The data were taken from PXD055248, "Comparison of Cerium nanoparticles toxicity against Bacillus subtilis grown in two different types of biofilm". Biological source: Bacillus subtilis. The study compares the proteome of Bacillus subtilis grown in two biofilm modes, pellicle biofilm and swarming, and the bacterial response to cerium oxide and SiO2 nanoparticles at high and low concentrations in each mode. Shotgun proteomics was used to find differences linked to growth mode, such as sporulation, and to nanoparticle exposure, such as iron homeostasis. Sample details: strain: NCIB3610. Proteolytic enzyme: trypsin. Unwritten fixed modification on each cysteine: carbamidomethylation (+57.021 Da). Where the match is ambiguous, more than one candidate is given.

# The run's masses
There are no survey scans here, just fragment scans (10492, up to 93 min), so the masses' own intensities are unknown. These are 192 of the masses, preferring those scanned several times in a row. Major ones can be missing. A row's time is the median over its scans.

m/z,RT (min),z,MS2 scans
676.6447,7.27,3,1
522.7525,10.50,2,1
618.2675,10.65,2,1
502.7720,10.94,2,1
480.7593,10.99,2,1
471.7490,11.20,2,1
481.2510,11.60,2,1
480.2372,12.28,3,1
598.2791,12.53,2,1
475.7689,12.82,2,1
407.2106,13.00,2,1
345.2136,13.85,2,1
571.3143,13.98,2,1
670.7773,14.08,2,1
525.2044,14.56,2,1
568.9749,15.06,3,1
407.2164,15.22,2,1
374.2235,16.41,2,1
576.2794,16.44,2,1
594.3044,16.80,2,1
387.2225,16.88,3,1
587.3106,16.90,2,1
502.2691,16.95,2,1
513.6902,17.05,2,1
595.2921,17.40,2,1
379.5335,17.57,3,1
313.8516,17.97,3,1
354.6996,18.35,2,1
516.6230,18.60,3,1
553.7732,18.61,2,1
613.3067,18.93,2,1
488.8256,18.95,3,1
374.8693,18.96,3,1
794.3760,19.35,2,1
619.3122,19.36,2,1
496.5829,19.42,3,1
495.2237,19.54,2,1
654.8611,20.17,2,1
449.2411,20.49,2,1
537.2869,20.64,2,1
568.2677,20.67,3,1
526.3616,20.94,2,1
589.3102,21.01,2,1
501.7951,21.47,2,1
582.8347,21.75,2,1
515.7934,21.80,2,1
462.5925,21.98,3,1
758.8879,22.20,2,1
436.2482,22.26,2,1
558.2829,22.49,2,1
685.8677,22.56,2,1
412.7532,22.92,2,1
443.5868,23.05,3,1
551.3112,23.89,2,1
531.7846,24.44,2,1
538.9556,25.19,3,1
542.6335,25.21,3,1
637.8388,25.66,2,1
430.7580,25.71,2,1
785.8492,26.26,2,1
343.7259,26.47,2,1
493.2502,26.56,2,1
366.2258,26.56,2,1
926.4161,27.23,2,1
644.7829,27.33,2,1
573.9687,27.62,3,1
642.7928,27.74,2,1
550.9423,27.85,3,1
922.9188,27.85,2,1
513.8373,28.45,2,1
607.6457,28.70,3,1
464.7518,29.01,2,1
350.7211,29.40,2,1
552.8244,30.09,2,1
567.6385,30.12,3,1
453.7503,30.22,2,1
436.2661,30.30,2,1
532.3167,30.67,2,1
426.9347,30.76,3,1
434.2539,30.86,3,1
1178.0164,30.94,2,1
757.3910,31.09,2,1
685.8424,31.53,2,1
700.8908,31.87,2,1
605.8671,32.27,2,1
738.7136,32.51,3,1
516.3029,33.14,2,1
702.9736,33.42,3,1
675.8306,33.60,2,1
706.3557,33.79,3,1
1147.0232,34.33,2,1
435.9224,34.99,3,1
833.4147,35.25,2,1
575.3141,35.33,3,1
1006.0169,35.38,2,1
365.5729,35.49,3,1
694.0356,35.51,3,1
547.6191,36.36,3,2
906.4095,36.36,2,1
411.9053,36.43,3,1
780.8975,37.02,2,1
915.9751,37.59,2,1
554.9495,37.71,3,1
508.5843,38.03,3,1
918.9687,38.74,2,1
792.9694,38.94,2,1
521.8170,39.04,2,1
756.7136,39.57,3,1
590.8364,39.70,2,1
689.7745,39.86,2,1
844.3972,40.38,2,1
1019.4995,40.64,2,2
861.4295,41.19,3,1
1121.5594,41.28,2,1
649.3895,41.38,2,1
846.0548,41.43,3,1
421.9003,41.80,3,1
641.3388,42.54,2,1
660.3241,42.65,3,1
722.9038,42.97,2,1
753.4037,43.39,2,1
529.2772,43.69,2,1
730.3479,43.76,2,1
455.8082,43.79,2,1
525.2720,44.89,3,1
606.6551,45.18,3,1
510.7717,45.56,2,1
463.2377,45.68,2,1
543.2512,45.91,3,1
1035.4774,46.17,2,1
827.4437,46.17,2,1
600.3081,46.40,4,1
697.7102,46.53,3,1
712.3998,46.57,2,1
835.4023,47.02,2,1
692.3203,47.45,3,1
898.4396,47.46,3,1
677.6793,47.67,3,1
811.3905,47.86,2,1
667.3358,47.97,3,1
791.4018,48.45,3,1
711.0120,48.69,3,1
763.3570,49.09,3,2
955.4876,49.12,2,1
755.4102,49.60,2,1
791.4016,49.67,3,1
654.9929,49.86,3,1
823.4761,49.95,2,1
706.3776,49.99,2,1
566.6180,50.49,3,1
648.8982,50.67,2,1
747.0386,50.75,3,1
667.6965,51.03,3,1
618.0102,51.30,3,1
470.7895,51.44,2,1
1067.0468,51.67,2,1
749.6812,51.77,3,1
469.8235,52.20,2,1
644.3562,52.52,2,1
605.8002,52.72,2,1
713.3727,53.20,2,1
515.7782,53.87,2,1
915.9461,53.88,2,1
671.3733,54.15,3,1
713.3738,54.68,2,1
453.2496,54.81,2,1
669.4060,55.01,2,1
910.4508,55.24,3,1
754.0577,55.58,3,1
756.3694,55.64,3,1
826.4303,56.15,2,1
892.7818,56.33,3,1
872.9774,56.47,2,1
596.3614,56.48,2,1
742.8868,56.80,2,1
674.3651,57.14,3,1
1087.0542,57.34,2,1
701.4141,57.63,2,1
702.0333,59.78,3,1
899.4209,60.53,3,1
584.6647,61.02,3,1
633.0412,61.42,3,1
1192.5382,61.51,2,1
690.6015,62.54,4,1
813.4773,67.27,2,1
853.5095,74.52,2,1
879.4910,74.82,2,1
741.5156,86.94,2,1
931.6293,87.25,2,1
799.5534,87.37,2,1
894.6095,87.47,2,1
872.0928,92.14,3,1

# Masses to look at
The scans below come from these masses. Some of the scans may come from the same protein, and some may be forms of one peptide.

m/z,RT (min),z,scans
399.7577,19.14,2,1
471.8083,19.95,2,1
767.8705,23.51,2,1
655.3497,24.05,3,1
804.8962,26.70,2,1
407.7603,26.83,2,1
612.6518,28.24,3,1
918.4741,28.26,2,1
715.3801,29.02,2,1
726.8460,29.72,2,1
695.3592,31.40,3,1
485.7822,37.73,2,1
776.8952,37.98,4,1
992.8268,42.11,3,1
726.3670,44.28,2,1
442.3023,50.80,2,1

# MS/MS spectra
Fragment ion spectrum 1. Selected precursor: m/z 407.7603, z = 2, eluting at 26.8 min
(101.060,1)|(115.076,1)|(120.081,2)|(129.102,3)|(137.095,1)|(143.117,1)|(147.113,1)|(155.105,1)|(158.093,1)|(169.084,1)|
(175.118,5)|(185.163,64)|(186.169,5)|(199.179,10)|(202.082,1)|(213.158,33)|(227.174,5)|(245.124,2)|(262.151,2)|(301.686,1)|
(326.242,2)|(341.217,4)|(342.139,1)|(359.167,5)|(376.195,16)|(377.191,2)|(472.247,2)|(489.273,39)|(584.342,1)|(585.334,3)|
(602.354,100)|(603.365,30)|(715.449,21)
Peak identities:
175.118,y1
262.151,y2
376.195,y3
489.273,y4
602.354,y5
301.686,y5²⁺
715.449,y6
213.158,b2
326.242,b3
158.093,y1-NH3
245.124,y2-NH3
359.167,y3-NH3
472.247,y4-NH3
584.342,y5-H2O
585.334,y5-NH3
185.163,a2
199.179,int(LL-CO)
202.082,int(NS)
227.174,int(LL)
341.217,int(LLN)
186.169,a2 isotope
Proposed peptide: VLLLNSR
Assignment confidence: confident, 99%

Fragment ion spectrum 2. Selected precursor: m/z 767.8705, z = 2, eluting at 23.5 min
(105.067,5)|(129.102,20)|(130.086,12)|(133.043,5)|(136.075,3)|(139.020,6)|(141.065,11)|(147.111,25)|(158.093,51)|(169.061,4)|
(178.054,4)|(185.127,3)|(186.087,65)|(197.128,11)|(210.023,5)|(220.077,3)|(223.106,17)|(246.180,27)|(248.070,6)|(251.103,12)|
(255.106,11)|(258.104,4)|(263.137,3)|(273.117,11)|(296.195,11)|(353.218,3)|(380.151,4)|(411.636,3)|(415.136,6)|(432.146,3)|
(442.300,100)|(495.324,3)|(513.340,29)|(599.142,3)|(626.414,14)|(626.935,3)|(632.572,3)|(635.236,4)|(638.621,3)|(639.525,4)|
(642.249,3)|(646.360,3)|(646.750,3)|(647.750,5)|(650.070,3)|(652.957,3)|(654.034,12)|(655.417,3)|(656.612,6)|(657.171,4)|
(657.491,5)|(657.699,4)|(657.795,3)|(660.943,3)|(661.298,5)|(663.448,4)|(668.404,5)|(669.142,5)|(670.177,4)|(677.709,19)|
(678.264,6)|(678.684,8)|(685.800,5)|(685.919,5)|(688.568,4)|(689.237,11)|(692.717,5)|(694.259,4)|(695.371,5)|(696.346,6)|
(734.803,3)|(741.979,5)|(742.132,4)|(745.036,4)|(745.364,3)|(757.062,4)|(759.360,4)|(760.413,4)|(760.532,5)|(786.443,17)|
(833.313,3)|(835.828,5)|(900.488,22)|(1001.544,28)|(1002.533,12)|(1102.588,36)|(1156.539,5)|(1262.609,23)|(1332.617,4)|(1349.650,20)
Peak identities:
147.111,y1
246.180,y2
442.300,y4
513.340,y5
626.414,y6
786.443,y7
900.488,y8
1001.544,y9
1102.588,y10
1262.609,y11
1349.650,y12
186.087,b2
273.117,b3
635.236,b6
129.102,y1-H2O
130.086,y1-NH3
1332.617,y12-NH3
169.061,b2-NH3
255.106,b3-H2O
415.136,b4-H2O
158.093,a2
759.360,precursor-NH3²⁺
185.127,int(LA)
197.128,int(PV)
248.070,int(SC)
296.195,int(PVV)
133.043,immonium C(cam)
Proposed peptide: NASCTTNCLAPVVK
Assignment confidence: confident, 99%

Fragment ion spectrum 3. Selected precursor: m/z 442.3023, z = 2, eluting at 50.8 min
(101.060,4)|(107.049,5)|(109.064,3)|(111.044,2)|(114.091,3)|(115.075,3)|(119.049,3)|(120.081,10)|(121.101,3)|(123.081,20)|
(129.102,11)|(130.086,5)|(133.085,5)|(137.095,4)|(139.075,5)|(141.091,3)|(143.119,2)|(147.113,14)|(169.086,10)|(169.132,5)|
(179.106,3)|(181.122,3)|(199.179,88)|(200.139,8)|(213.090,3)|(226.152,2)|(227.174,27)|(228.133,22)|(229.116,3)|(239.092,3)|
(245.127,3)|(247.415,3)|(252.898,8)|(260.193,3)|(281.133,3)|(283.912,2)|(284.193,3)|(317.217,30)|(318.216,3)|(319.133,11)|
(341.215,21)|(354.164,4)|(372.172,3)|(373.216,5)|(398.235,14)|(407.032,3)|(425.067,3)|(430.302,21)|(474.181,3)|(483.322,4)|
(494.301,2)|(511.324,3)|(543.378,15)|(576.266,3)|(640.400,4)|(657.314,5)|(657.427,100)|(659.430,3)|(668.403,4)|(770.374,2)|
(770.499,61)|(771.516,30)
Peak identities:
147.113,y1
260.193,y2
317.217,y3
430.302,y4
543.378,y5
657.427,y6
770.499,y7
227.174,b2
341.215,b3
129.102,y1-H2O
130.086,y1-NH3
640.400,y6-NH3
199.179,a2
200.139,int(LN-CO)
228.133,int(LN)
284.193,int(LLG)
398.235,int(NLLG)
Proposed peptide: ILNLLGLK
Assignment confidence: confident, 99%

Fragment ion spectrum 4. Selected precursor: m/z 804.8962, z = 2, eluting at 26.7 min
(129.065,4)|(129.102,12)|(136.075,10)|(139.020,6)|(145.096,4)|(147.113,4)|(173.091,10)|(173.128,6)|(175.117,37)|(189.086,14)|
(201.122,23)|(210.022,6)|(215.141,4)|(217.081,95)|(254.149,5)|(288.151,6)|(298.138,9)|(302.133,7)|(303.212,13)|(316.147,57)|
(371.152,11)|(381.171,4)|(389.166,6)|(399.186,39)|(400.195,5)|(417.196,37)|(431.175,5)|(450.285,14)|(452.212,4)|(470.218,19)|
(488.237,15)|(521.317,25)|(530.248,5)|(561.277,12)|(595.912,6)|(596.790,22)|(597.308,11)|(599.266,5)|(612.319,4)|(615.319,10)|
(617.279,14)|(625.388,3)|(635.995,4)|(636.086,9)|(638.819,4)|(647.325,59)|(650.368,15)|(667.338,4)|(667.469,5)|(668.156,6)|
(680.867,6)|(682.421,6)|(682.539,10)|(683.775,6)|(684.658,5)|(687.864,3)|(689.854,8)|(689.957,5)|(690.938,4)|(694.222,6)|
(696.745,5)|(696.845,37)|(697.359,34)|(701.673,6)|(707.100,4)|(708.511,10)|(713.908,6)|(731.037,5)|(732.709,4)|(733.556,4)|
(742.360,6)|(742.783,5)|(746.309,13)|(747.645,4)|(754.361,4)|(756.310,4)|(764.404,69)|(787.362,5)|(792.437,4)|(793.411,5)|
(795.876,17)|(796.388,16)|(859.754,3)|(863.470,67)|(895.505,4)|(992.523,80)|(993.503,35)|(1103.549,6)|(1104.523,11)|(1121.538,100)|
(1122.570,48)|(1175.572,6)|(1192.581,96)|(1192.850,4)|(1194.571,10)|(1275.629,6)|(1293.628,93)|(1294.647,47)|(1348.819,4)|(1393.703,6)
Peak identities:
175.117,y1
303.212,y2
450.285,y3
521.317,y4
650.368,y5
764.404,y6
863.470,y7
992.523,y8
1121.538,y9
561.277,y9²⁺
1192.581,y10
596.790,y10²⁺
1293.628,y11
647.325,y11²⁺
696.845,y12²⁺
754.361,y13²⁺
217.081,b2
316.147,b3
417.196,b4
488.237,b5
617.279,b6
746.309,b7
1103.549,y9-H2O
1104.523,y9-NH3
1175.572,y10-NH3
1275.629,y11-H2O
638.819,y11-NH3²⁺
687.864,y12-H2O²⁺
298.138,b3-H2O
399.186,b4-H2O
470.218,b5-H2O
599.266,b6-H2O
189.086,a2
288.151,a3
795.876,precursor-H2O²⁺
796.388,precursor-NH3²⁺
145.096,int(TA-CO)
173.091,int(TA)
173.128,int(VT-CO)
201.122,int(VT)
302.133,int(TAE)
431.175,int(TAEE)
Proposed peptide: TDVTAEEVNEAFKR
Assignment confidence: confident, 99%

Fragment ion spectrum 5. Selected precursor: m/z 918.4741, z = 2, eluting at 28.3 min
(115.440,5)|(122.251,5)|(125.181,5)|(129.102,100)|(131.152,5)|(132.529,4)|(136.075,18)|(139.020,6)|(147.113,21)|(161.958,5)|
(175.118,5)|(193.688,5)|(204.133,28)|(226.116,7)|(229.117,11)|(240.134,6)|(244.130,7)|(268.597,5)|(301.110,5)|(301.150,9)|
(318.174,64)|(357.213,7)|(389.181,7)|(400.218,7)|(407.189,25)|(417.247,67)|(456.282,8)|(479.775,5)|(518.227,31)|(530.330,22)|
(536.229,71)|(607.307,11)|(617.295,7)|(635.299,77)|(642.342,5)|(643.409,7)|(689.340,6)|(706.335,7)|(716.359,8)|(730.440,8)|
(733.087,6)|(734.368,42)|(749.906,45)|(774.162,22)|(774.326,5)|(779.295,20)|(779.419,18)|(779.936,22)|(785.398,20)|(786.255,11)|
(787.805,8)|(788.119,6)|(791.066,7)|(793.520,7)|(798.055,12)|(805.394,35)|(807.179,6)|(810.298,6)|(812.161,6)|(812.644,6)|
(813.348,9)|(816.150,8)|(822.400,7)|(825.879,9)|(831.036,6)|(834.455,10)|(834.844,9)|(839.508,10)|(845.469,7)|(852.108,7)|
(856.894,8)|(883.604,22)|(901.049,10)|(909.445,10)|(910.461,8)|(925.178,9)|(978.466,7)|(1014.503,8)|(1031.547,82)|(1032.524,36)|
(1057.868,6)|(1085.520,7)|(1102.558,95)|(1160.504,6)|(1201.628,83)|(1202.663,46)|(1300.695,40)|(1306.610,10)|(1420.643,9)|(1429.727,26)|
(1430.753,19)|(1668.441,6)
Peak identities:
147.113,y1
204.133,y2
318.174,y3
417.247,y4
530.330,y5
643.409,y6
730.440,y7
845.469,y8
1031.547,y10
1102.558,y11
1201.628,y12
1300.695,y13
1429.727,y14
779.419,y15²⁺
407.189,b3
536.229,b4
635.299,b5
734.368,b6
805.394,b7
1306.610,b12
129.102,y1-H2O
301.150,y3-NH3
400.218,y4-NH3
1014.503,y10-NH3
1085.520,y11-NH3
642.342,y13-NH3²⁺
389.181,b3-H2O
518.227,b4-H2O
617.295,b5-H2O
716.359,b6-H2O
607.307,a5
909.445,precursor-H2O²⁺
229.117,int(EV)
244.130,int(DK)
357.213,int(KEV)
456.282,int(KEVV)
136.075,immonium Y
Proposed peptide: YDKEVVAGEDSLIVNGK
Assignment confidence: confident, 99%

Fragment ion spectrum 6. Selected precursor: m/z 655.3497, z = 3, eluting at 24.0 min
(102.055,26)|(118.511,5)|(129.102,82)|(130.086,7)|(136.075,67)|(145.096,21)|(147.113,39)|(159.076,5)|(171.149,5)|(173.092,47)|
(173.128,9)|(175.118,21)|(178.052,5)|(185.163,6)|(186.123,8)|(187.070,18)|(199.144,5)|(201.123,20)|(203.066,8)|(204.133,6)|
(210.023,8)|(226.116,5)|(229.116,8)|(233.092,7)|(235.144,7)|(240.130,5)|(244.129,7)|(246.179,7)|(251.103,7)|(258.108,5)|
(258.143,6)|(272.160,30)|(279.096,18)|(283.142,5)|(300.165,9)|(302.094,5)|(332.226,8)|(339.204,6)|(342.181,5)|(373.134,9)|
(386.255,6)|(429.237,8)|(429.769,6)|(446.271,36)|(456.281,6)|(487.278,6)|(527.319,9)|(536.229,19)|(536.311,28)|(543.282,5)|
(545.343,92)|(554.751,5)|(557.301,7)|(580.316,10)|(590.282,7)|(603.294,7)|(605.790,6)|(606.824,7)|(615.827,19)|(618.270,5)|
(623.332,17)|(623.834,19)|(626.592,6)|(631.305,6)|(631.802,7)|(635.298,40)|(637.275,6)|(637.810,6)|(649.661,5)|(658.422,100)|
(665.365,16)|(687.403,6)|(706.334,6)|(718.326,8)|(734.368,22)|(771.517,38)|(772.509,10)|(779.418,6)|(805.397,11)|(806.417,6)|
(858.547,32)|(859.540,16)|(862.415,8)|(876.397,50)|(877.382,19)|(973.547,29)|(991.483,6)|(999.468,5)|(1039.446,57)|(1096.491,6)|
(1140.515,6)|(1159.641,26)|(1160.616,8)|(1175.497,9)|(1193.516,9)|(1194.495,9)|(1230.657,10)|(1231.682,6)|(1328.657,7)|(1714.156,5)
Against scan 5, this peptide measures about 128.09 Da heavier. Recurring here: scan 5's b4, b5, b6, b7 and y1. Shifted by that mass: that scan's y2 to 332.226 (y3 here), y3 to 446.271 (y4 here), y4 to 545.343 (y5 here), y5 to 658.422 (y6 here), y6 to 771.517 (y7 here).
Peak identities:
147.113,y1
332.226,y3
446.271,y4
545.343,y5
658.422,y6
771.517,y7
386.255,y7²⁺
858.547,y8
429.769,y8²⁺
973.547,y9
487.278,y9²⁺
1159.641,y11
580.316,y11²⁺
1230.657,y12
615.827,y12²⁺
665.365,y13²⁺
779.418,y15²⁺
279.096,b2
536.229,b4
635.298,b5
734.368,b6
805.397,b7
862.415,b8
991.483,b9
1193.516,b11
129.102,y1-H2O
130.086,y1-NH3
429.237,y4-NH3
543.282,y10-NH3²⁺
606.824,y12-H2O²⁺
618.270,b5-NH3
1175.497,b11-H2O
251.103,a2
649.661,precursor-NH3³⁺
159.076,int(GE-CO)
171.149,int(VV-CO)
173.128,int(SL-CO)
186.123,int(GK)
187.070,int(GE)
199.144,int(VV)
201.123,int(SL)
203.066,int(DS)
229.116,int(EV)
240.130,int(KE-H2O)
244.129,int(DK)
258.108,int(AGE)
258.143,int(KE)
300.165,int(NGK)
302.094,int(GED)
373.134,int(AGED)
456.281,int(KEVV)
102.055,immonium E
136.075,immonium Y
Proposed peptide: YDKEVVAGEDSLIVNGKK
Assignment confidence: confident, 99%

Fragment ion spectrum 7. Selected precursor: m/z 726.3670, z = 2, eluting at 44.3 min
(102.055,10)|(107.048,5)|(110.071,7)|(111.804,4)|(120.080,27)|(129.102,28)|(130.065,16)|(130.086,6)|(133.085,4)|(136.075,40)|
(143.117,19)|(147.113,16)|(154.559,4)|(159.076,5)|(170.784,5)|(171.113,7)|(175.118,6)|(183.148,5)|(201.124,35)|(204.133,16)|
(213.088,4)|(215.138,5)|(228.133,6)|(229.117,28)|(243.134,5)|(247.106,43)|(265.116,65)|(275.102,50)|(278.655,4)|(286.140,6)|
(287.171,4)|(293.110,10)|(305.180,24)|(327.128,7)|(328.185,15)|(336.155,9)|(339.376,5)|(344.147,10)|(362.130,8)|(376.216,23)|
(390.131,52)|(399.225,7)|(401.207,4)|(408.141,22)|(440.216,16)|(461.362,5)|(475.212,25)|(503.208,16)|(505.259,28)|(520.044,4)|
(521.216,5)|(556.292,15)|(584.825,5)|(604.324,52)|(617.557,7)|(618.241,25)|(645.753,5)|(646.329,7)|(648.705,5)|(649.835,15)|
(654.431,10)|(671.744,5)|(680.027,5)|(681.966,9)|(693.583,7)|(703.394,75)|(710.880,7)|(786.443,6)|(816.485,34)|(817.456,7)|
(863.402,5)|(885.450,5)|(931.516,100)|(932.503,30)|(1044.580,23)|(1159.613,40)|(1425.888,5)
Peak identities:
147.113,y1
204.133,y2
305.180,y3
376.216,y4
505.259,y5
604.324,y6
703.394,y7
816.485,y8
931.516,y9
1044.580,y10
1159.613,y11
293.110,b2
408.141,b3
521.216,b4
129.102,y1-H2O
130.086,y1-NH3
287.171,y3-H2O
275.102,b2-H2O
390.131,b3-H2O
503.208,b4-H2O
618.241,b5-H2O
102.055,a1
265.116,a2
159.076,int(TG)
201.124,int(DI-CO)
229.117,int(DI)
328.185,int(DIV)
136.075,immonium Y
Proposed peptide: EYDIDIVVEATGK
Assignment confidence: confident, 99%

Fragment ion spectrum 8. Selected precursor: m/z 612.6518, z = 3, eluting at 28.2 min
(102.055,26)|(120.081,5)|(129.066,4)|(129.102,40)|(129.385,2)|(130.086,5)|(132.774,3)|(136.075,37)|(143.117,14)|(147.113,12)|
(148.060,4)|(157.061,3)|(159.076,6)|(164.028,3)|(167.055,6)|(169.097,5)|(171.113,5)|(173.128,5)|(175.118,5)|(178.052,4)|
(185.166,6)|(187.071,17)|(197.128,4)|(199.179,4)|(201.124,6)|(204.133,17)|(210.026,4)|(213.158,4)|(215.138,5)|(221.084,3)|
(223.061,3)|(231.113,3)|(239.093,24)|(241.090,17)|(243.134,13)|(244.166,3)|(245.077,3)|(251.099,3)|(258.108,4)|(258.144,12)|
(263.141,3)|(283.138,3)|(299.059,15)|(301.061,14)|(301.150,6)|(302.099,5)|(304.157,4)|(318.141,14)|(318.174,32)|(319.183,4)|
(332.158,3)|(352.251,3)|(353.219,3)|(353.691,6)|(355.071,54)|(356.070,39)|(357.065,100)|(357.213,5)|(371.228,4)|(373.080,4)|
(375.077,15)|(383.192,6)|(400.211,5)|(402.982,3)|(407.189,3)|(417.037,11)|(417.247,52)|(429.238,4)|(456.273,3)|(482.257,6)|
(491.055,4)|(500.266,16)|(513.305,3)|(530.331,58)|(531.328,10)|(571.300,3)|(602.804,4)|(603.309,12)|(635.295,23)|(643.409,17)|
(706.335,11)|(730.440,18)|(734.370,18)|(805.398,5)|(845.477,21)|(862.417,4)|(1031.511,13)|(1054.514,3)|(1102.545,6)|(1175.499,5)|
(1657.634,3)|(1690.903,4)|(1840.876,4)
Same neutral mass as scan 5, in a different charge state and at about the same time. Recurring here: scan 5's y2, y3, y4, y5, y6, y7, y8 and y11.
Peak identities:
147.113,y1
204.133,y2
318.174,y3
417.247,y4
530.331,y5
643.409,y6
730.440,y7
845.477,y8
1031.511,y10
1102.545,y11
407.189,b3
635.295,b5
734.370,b6
805.398,b7
862.417,b8
129.102,y1-H2O
130.086,y1-NH3
301.150,y3-NH3
400.211,y4-NH3
513.305,y5-NH3
357.213,y7-NH3²⁺
1175.499,b11-H2O
251.099,a2
258.108,int(AGE)
102.055,immonium E
136.075,immonium Y
Proposed peptide: YDKEVVAGEDSLIVNGK
Assignment confidence: confident, 99%

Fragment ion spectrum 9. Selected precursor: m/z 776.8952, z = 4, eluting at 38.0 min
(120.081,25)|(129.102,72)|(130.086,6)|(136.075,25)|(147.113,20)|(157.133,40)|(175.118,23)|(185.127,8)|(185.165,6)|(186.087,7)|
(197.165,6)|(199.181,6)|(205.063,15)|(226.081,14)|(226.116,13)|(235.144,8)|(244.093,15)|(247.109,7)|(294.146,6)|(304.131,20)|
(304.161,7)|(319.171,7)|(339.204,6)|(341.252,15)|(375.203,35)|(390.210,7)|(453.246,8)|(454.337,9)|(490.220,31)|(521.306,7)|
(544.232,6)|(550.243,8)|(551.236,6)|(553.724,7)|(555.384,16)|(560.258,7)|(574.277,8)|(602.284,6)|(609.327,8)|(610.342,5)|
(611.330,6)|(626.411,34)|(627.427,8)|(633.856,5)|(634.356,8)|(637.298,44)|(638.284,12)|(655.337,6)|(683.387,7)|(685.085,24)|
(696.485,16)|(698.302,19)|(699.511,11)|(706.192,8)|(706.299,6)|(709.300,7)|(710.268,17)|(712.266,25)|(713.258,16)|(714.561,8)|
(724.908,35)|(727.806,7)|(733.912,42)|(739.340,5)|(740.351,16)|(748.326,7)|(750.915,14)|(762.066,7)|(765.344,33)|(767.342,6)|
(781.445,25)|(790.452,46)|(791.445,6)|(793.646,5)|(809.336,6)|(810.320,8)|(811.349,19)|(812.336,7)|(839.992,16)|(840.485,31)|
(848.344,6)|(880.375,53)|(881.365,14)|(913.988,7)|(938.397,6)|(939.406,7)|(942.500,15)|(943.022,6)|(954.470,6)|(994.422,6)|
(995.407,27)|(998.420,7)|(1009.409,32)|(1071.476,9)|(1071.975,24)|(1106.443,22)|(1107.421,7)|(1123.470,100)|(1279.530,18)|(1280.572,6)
Peak identities:
175.118,y1
304.161,y2
375.203,y3
490.220,y4
637.298,y5
765.344,y6
880.375,y7
1009.409,y8
1123.470,y9
1279.530,y11
341.252,b3
454.337,b4
555.384,b5
633.856,b12²⁺
683.387,b13²⁺
733.912,b14²⁺
790.452,b15²⁺
839.992,b16²⁺
748.326,y6-NH3
1106.443,y9-NH3
553.724,y9-NH3²⁺
811.349,y14-NH3²⁺
724.908,b14-H2O²⁺
781.445,b15-H2O²⁺
205.063,int(M[Oxidation]G)
226.081,int(NE-H2O)
226.116,int(APG)
244.093,int(NE)
247.109,int(VM[Oxidation])
304.131,int(VM[Oxidation]G)
120.081,immonium F
634.356,b12²⁺ isotope
Proposed peptide: KVILTAPGKNEDVTIVM[Oxidation]GVNEDQFDAER
Assignment confidence: confident, 99%

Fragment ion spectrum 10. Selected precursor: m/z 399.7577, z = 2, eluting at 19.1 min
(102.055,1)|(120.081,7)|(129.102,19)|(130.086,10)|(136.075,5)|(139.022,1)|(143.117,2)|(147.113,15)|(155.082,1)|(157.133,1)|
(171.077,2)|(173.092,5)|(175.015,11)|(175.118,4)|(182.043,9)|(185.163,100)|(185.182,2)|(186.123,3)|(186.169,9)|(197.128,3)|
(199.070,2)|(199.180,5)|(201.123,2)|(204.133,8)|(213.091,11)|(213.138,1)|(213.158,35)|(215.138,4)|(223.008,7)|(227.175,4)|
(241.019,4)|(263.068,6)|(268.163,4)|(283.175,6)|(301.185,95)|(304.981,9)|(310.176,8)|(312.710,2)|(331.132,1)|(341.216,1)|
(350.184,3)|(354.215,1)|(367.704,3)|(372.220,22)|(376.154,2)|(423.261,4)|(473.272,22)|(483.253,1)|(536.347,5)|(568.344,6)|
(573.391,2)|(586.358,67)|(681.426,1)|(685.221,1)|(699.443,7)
Peak identities:
147.113,y1
204.133,y2
301.185,y3
372.220,y4
473.272,y5
586.358,y6
699.443,y7
213.158,b2
129.102,y1-H2O
130.086,y1-NH3
186.123,y2-H2O
283.175,y3-H2O
354.215,y4-H2O
568.344,y6-H2O
681.426,y7-H2O
341.216,y7-H2O²⁺
185.163,a2
155.082,int(PG)
173.092,int(TA)
197.128,int(LT-H2O)
199.180,int(IL-CO)
215.138,int(LT)
227.175,int(IL)
186.169,a2 isotope
Proposed peptide: VILTAPGK
Assignment confidence: confident, 99%

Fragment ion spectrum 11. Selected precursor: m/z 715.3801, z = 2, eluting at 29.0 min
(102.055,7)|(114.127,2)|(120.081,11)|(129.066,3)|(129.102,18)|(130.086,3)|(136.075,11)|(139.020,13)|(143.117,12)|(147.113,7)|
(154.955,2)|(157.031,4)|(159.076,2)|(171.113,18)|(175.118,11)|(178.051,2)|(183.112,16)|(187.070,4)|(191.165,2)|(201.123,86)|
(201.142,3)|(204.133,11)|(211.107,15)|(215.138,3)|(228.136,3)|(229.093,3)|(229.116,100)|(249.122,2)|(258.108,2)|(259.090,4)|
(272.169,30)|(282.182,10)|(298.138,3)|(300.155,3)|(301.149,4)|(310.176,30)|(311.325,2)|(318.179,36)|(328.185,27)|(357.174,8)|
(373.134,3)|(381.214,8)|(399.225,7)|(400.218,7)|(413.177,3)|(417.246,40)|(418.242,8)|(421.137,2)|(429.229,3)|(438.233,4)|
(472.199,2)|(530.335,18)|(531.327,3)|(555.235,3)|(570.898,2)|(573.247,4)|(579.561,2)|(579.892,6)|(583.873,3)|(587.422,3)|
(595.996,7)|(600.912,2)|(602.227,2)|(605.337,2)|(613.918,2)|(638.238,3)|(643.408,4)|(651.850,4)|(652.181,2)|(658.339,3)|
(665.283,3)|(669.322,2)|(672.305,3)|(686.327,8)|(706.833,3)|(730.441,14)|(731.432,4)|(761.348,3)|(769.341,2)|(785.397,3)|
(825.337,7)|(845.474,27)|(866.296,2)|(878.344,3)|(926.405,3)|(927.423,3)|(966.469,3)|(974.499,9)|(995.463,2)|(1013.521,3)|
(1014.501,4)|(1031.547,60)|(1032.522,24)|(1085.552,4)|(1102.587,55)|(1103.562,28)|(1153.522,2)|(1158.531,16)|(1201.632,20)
Relative to scan 8, this peptide measures about 406.19 Da lighter. Shared peaks include that scan's y1, y2, y3, y4, y5, y6, y7 and y8. Moved by the same mass: that scan's b6 to 328.185 (b3 here).
Peak identities:
147.113,y1
204.133,y2
318.179,y3
417.246,y4
530.335,y5
643.408,y6
730.441,y7
845.474,y8
974.499,y9
1031.547,y10
1102.587,y11
1201.632,y12
229.116,b2
328.185,b3
399.225,b4
1013.521,b10
129.102,y1-H2O
130.086,y1-NH3
301.149,y3-NH3
400.218,y4-NH3
1014.501,y10-NH3
1085.552,y11-NH3
211.107,b2-H2O
310.176,b3-H2O
381.214,b4-H2O
438.233,b5-H2O
769.341,b8-H2O
102.055,a1
201.123,a2
129.066,int(AG)
143.117,int(VA-CO)
159.076,int(GE-CO)
171.113,int(VA)
187.070,int(GE)
228.136,int(VAG)
258.108,int(AGE)
357.174,int(VAGE)
373.134,int(AGED)
Proposed peptide: EVVAGEDSLIVNGK
Assignment confidence: confident, 99%

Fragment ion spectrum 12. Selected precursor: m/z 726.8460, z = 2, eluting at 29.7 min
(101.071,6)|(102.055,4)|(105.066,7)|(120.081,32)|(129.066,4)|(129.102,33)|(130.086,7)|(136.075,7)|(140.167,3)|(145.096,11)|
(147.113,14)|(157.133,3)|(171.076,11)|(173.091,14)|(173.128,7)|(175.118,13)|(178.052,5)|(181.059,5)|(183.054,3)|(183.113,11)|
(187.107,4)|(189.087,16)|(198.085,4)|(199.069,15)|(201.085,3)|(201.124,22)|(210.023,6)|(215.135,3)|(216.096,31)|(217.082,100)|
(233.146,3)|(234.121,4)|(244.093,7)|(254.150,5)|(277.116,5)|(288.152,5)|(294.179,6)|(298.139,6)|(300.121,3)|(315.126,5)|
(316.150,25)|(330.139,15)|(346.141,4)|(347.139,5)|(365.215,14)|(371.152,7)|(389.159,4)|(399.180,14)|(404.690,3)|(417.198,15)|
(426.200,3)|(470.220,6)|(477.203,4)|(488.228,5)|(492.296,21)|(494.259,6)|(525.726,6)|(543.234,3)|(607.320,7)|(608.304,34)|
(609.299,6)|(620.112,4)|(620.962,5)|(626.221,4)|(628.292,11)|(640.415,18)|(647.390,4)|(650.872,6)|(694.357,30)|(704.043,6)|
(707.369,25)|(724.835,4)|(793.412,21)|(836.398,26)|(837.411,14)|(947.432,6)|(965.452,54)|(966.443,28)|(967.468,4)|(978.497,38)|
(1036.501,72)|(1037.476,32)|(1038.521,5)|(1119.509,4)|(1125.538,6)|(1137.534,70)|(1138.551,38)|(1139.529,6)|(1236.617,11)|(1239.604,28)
Relative to scan 4, the neutral mass is about 156.10 Da lighter. Shared peaks include scan 4's b2, b3, b4 and b5. Shifted by that mass: that scan's y2 to 147.113 (y1 here), y3 to 294.179 (y2 here), y4 to 365.215 (y3 here), y5 to 494.259 (y4 here), y6 to 608.304 (y5 here).
Peak identities:
147.113,y1
294.179,y2
365.215,y3
494.259,y4
608.304,y5
707.369,y6
965.452,y8
1036.501,y9
1137.534,y10
1236.617,y11
217.082,b2
316.150,b3
417.198,b4
488.228,b5
129.102,y1-H2O
130.086,y1-NH3
947.432,y8-H2O
199.069,b2-H2O
298.139,b3-H2O
399.180,b4-H2O
470.220,b5-H2O
189.087,a2
288.152,a3
145.096,int(TA-CO)
173.091,int(TA)
173.128,int(VT-CO)
183.113,int(VT-H2O)
201.085,int(AE)
201.124,int(VT)
216.096,int(NE-CO)
244.093,int(NE)
315.126,int(NEA)
102.055,immonium E
120.081,immonium F
Proposed peptide: TDVTAEEVNEAFK
Assignment confidence: confident, 99%

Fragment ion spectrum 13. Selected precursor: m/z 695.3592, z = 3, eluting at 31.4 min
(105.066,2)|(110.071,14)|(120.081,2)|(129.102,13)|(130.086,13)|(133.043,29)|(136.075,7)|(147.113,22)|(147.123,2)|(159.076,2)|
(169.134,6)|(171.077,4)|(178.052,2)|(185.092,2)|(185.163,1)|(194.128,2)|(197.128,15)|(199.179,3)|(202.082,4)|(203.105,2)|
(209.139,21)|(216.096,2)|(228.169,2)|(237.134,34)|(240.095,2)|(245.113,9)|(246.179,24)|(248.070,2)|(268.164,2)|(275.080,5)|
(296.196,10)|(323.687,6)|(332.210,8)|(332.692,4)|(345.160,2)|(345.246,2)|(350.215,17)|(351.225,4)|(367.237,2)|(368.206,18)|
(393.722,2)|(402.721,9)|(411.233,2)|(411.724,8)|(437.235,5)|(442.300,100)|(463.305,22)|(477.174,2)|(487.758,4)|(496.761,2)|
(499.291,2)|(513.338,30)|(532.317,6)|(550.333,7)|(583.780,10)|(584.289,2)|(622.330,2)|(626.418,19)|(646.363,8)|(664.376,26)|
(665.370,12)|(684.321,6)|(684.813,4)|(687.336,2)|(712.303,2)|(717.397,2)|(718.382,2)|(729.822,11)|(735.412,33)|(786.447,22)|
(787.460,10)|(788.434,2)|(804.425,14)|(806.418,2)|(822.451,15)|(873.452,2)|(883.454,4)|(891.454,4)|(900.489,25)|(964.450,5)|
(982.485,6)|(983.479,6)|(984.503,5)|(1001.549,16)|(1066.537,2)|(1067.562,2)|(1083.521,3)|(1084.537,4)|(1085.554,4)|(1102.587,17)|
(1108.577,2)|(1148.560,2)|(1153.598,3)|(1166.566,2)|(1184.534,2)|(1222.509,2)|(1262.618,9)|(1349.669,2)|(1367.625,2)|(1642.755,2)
Relative to scan 2, this peptide measures about 549.33 Da heavier. The peaks in common include that scan's y5, y6, y7, y8, y9, y10, y11 and y12. Shifted by that mass: scan 2's b2 to 735.412 (b7 here), b3 to 822.451 (b8 here).
Peak identities:
147.113,y1
246.179,y2
345.246,y3
442.300,y4
513.338,y5
626.418,y6
786.447,y7
900.489,y8
1001.549,y9
1102.587,y10
1262.618,y11
1349.669,y12
237.134,b2
350.215,b3
463.305,b4
550.333,b5
664.376,b6
332.692,b6²⁺
735.412,b7
368.206,b7²⁺
822.451,b8
411.724,b8²⁺
982.485,b9
1083.521,b10
729.822,b13²⁺
1642.755,b15
129.102,y1-H2O
130.086,y1-NH3
228.169,y2-H2O
883.454,y8-NH3
984.503,y9-NH3
1085.554,y10-NH3
332.210,b3-H2O
532.317,b5-H2O
646.363,b6-H2O
323.687,b6-H2O²⁺
717.397,b7-H2O
718.382,b7-NH3
804.425,b8-H2O
402.721,b8-H2O²⁺
964.450,b9-H2O
1166.566,b11-H2O
583.780,b11-H2O²⁺
209.139,a2
159.076,int(AS)
169.134,int(PV-CO)
197.128,int(PV)
202.082,int(SN)
216.096,int(TN)
248.070,int(SC)
268.164,int(APV)
275.080,int(NC)
296.196,int(PVV)
345.160,int(CLA)
477.174,int(CTTN)
110.071,immonium H
133.043,immonium C(cam)
Proposed peptide: HVIISNASCTTNCLAPVVK
Assignment confidence: confident, 99%

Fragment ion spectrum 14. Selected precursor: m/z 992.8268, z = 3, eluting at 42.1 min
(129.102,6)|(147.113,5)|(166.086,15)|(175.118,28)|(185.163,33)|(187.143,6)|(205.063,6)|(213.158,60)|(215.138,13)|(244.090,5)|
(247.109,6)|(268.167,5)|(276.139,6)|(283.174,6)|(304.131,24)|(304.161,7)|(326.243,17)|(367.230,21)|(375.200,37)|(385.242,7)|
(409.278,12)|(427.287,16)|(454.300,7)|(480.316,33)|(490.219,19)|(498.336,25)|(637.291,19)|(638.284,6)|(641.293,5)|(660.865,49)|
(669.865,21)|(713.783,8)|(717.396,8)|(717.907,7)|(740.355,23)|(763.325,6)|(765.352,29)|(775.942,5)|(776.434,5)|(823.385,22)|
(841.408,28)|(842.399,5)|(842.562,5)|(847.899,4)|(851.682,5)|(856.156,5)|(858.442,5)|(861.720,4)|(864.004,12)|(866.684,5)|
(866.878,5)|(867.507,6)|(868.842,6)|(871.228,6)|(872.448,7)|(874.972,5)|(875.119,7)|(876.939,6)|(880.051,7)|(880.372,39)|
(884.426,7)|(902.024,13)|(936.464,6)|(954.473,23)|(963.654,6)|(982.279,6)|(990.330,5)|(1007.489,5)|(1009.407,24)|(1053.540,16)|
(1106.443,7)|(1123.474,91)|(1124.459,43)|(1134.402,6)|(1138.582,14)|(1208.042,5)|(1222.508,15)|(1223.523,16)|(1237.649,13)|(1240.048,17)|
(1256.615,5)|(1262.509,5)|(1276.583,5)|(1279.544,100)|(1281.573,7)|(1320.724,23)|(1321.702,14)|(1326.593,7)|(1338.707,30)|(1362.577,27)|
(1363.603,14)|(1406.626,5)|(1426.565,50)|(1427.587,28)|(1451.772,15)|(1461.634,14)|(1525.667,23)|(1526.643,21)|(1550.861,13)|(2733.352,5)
Against scan 9, the neutral mass is about 128.09 Da lighter. The peaks in common include scan 9's y3, y4, y5, y6, y7, y8, y9 and y11. Shifted by that mass, divided by the ion's charge: that scan's b3 to 213.158 (b2 here), b4 to 326.243 (b3 here), b5 to 427.287 (b4 here), b14²⁺ to 669.865 (b13²⁺ here), b16²⁺ to 775.942 (b15²⁺ here).
Peak identities:
175.118,y1
304.161,y2
375.200,y3
490.219,y4
637.291,y5
765.352,y6
880.372,y7
1009.407,y8
1123.474,y9
1279.544,y11
1426.565,y12
1525.667,y13
763.325,y13²⁺
213.158,b2
326.243,b3
427.287,b4
498.336,b5
1338.707,b13
669.865,b13²⁺
1550.861,b15
775.942,b15²⁺
1106.443,y9-NH3
1262.509,y11-NH3
1362.577,y12-CH4SO
409.278,b4-H2O
480.316,b5-H2O
1320.724,b13-H2O
1321.702,b13-NH3
660.865,b13-H2O²⁺
717.396,b14-H2O²⁺
717.907,b14-NH3²⁺
185.163,a2
187.143,int(LT-CO)
205.063,int(M[Oxidation]G)
215.138,int(LT)
244.090,int(NE)
247.109,int(VM[Oxidation])
283.174,int(PGK)
304.131,int(VM[Oxidation]G)
Proposed peptide: VILTAPGKNEDVTIVM[Oxidation]GVNEDQFDAER
Assignment confidence: confident, 99%

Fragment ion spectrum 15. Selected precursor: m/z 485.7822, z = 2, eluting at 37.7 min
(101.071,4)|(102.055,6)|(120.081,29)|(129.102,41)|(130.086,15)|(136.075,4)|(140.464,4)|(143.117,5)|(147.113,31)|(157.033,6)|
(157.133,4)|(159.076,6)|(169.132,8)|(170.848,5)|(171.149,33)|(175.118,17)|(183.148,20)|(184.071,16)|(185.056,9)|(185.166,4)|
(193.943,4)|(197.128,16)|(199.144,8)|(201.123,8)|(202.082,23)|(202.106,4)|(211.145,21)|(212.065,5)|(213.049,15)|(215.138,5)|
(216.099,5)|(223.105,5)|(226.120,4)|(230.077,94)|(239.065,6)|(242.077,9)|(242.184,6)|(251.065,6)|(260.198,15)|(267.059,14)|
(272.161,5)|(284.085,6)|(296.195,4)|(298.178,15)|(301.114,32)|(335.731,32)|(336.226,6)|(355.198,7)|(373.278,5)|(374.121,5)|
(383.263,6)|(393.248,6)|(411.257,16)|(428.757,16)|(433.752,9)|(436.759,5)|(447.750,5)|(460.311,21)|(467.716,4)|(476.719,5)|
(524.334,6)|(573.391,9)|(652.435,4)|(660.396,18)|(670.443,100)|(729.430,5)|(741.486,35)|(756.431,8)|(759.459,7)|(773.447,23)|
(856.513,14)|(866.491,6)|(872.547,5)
Peak identities:
147.113,y1
260.198,y2
373.278,y3
460.311,y4
573.391,y5
670.443,y6
335.731,y6²⁺
741.486,y7
856.513,y8
428.757,y8²⁺
230.077,b2
301.114,b3
129.102,y1-H2O
130.086,y1-NH3
242.184,y2-H2O
652.435,y6-H2O
212.065,b2-H2O
213.049,b2-NH3
284.085,b3-NH3
202.082,a2
183.148,int(PL-CO)
201.123,int(LS)
211.145,int(PL)
298.178,int(PLS)
411.257,int(PLSL)
Proposed peptide: NDAPLSLLK
Assignment confidence: confident, 99%

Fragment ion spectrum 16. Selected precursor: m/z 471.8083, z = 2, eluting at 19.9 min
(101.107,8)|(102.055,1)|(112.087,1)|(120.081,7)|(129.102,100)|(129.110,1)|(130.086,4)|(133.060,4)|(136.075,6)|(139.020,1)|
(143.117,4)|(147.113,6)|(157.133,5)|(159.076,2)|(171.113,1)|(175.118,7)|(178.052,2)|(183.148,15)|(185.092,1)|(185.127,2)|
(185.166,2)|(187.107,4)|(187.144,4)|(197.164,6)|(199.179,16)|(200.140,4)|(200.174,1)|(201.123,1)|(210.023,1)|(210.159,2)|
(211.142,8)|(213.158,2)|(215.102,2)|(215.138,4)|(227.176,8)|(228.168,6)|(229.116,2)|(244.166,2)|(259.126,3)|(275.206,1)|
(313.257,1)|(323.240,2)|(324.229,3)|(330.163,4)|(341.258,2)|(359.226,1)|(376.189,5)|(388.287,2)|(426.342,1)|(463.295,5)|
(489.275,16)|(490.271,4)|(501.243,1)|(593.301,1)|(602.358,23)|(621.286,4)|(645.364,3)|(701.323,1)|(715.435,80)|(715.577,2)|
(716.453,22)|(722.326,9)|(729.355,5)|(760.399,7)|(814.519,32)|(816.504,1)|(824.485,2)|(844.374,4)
Compared with scan 1, this peptide measures about 128.10 Da heavier. Shared peaks include that scan's y1, y3, y4, y5 and y6. Shifted by that mass: that scan's b2 to 341.258 (b3 here).
Peak identities:
175.118,y1
376.189,y3
489.275,y4
602.358,y5
715.435,y6
814.519,y7
228.168,b2
341.258,b3
210.159,b2-H2O
211.142,b2-NH3
323.240,b3-H2O
324.229,b3-NH3
275.206,b5-H2O²⁺
101.107,a1
200.174,a2
313.257,a3
463.295,precursor-NH3²⁺
185.166,int(VL-CO)
199.179,int(LL-CO)
213.158,int(VL)
227.176,int(LL)
112.087,immonium R-NH3
Proposed peptide: KVLLLNSR
Assignment confidence: confident, 99%

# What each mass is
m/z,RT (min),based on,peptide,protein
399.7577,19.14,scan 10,VILTAPGK,gapB
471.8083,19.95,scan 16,KVLLLNSR,gapB
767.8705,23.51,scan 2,NASCTTNCLAPVVK,gapB
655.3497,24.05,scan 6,YDKEVVAGEDSLIVNGKK,gapB
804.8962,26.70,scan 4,TDVTAEEVNEAFKR,gapB
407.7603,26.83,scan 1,VLLLNSR,gapB
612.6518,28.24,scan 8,YDKEVVAGEDSLIVNGK,gapB
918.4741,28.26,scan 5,YDKEVVAGEDSLIVNGK,gapB
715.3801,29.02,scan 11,EVVAGEDSLIVNGK,gapB
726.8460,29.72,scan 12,TDVTAEEVNEAFK,gapB
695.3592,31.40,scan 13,HVIISNASCTTNCLAPVVK,gapB
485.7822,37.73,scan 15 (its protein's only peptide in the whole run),NDAPLSLLK,yjiC (rests on one peptide)
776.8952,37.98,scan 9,KVILTAPGKNEDVTIVM[Oxidation]GVNEDQFDAER,gapB
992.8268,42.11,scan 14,VILTAPGKNEDVTIVM[Oxidation]GVNEDQFDAER,gapB
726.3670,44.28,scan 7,EYDIDIVVEATGK,gapB
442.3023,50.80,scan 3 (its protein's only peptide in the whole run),ILNLLGLK,uppP (rests on one peptide)

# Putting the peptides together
- Scans 1, 2, 4, 5, 6, 7, 8, 9, 10, 11, 12, 13, 14 and 16: 13 peptides of Glyceraldehyde-3-phosphate dehydrogenase 2 (gapB, O34425). These scans cover residues 54-78, 87-99, 116-162 and 250-263 of its 340 residues.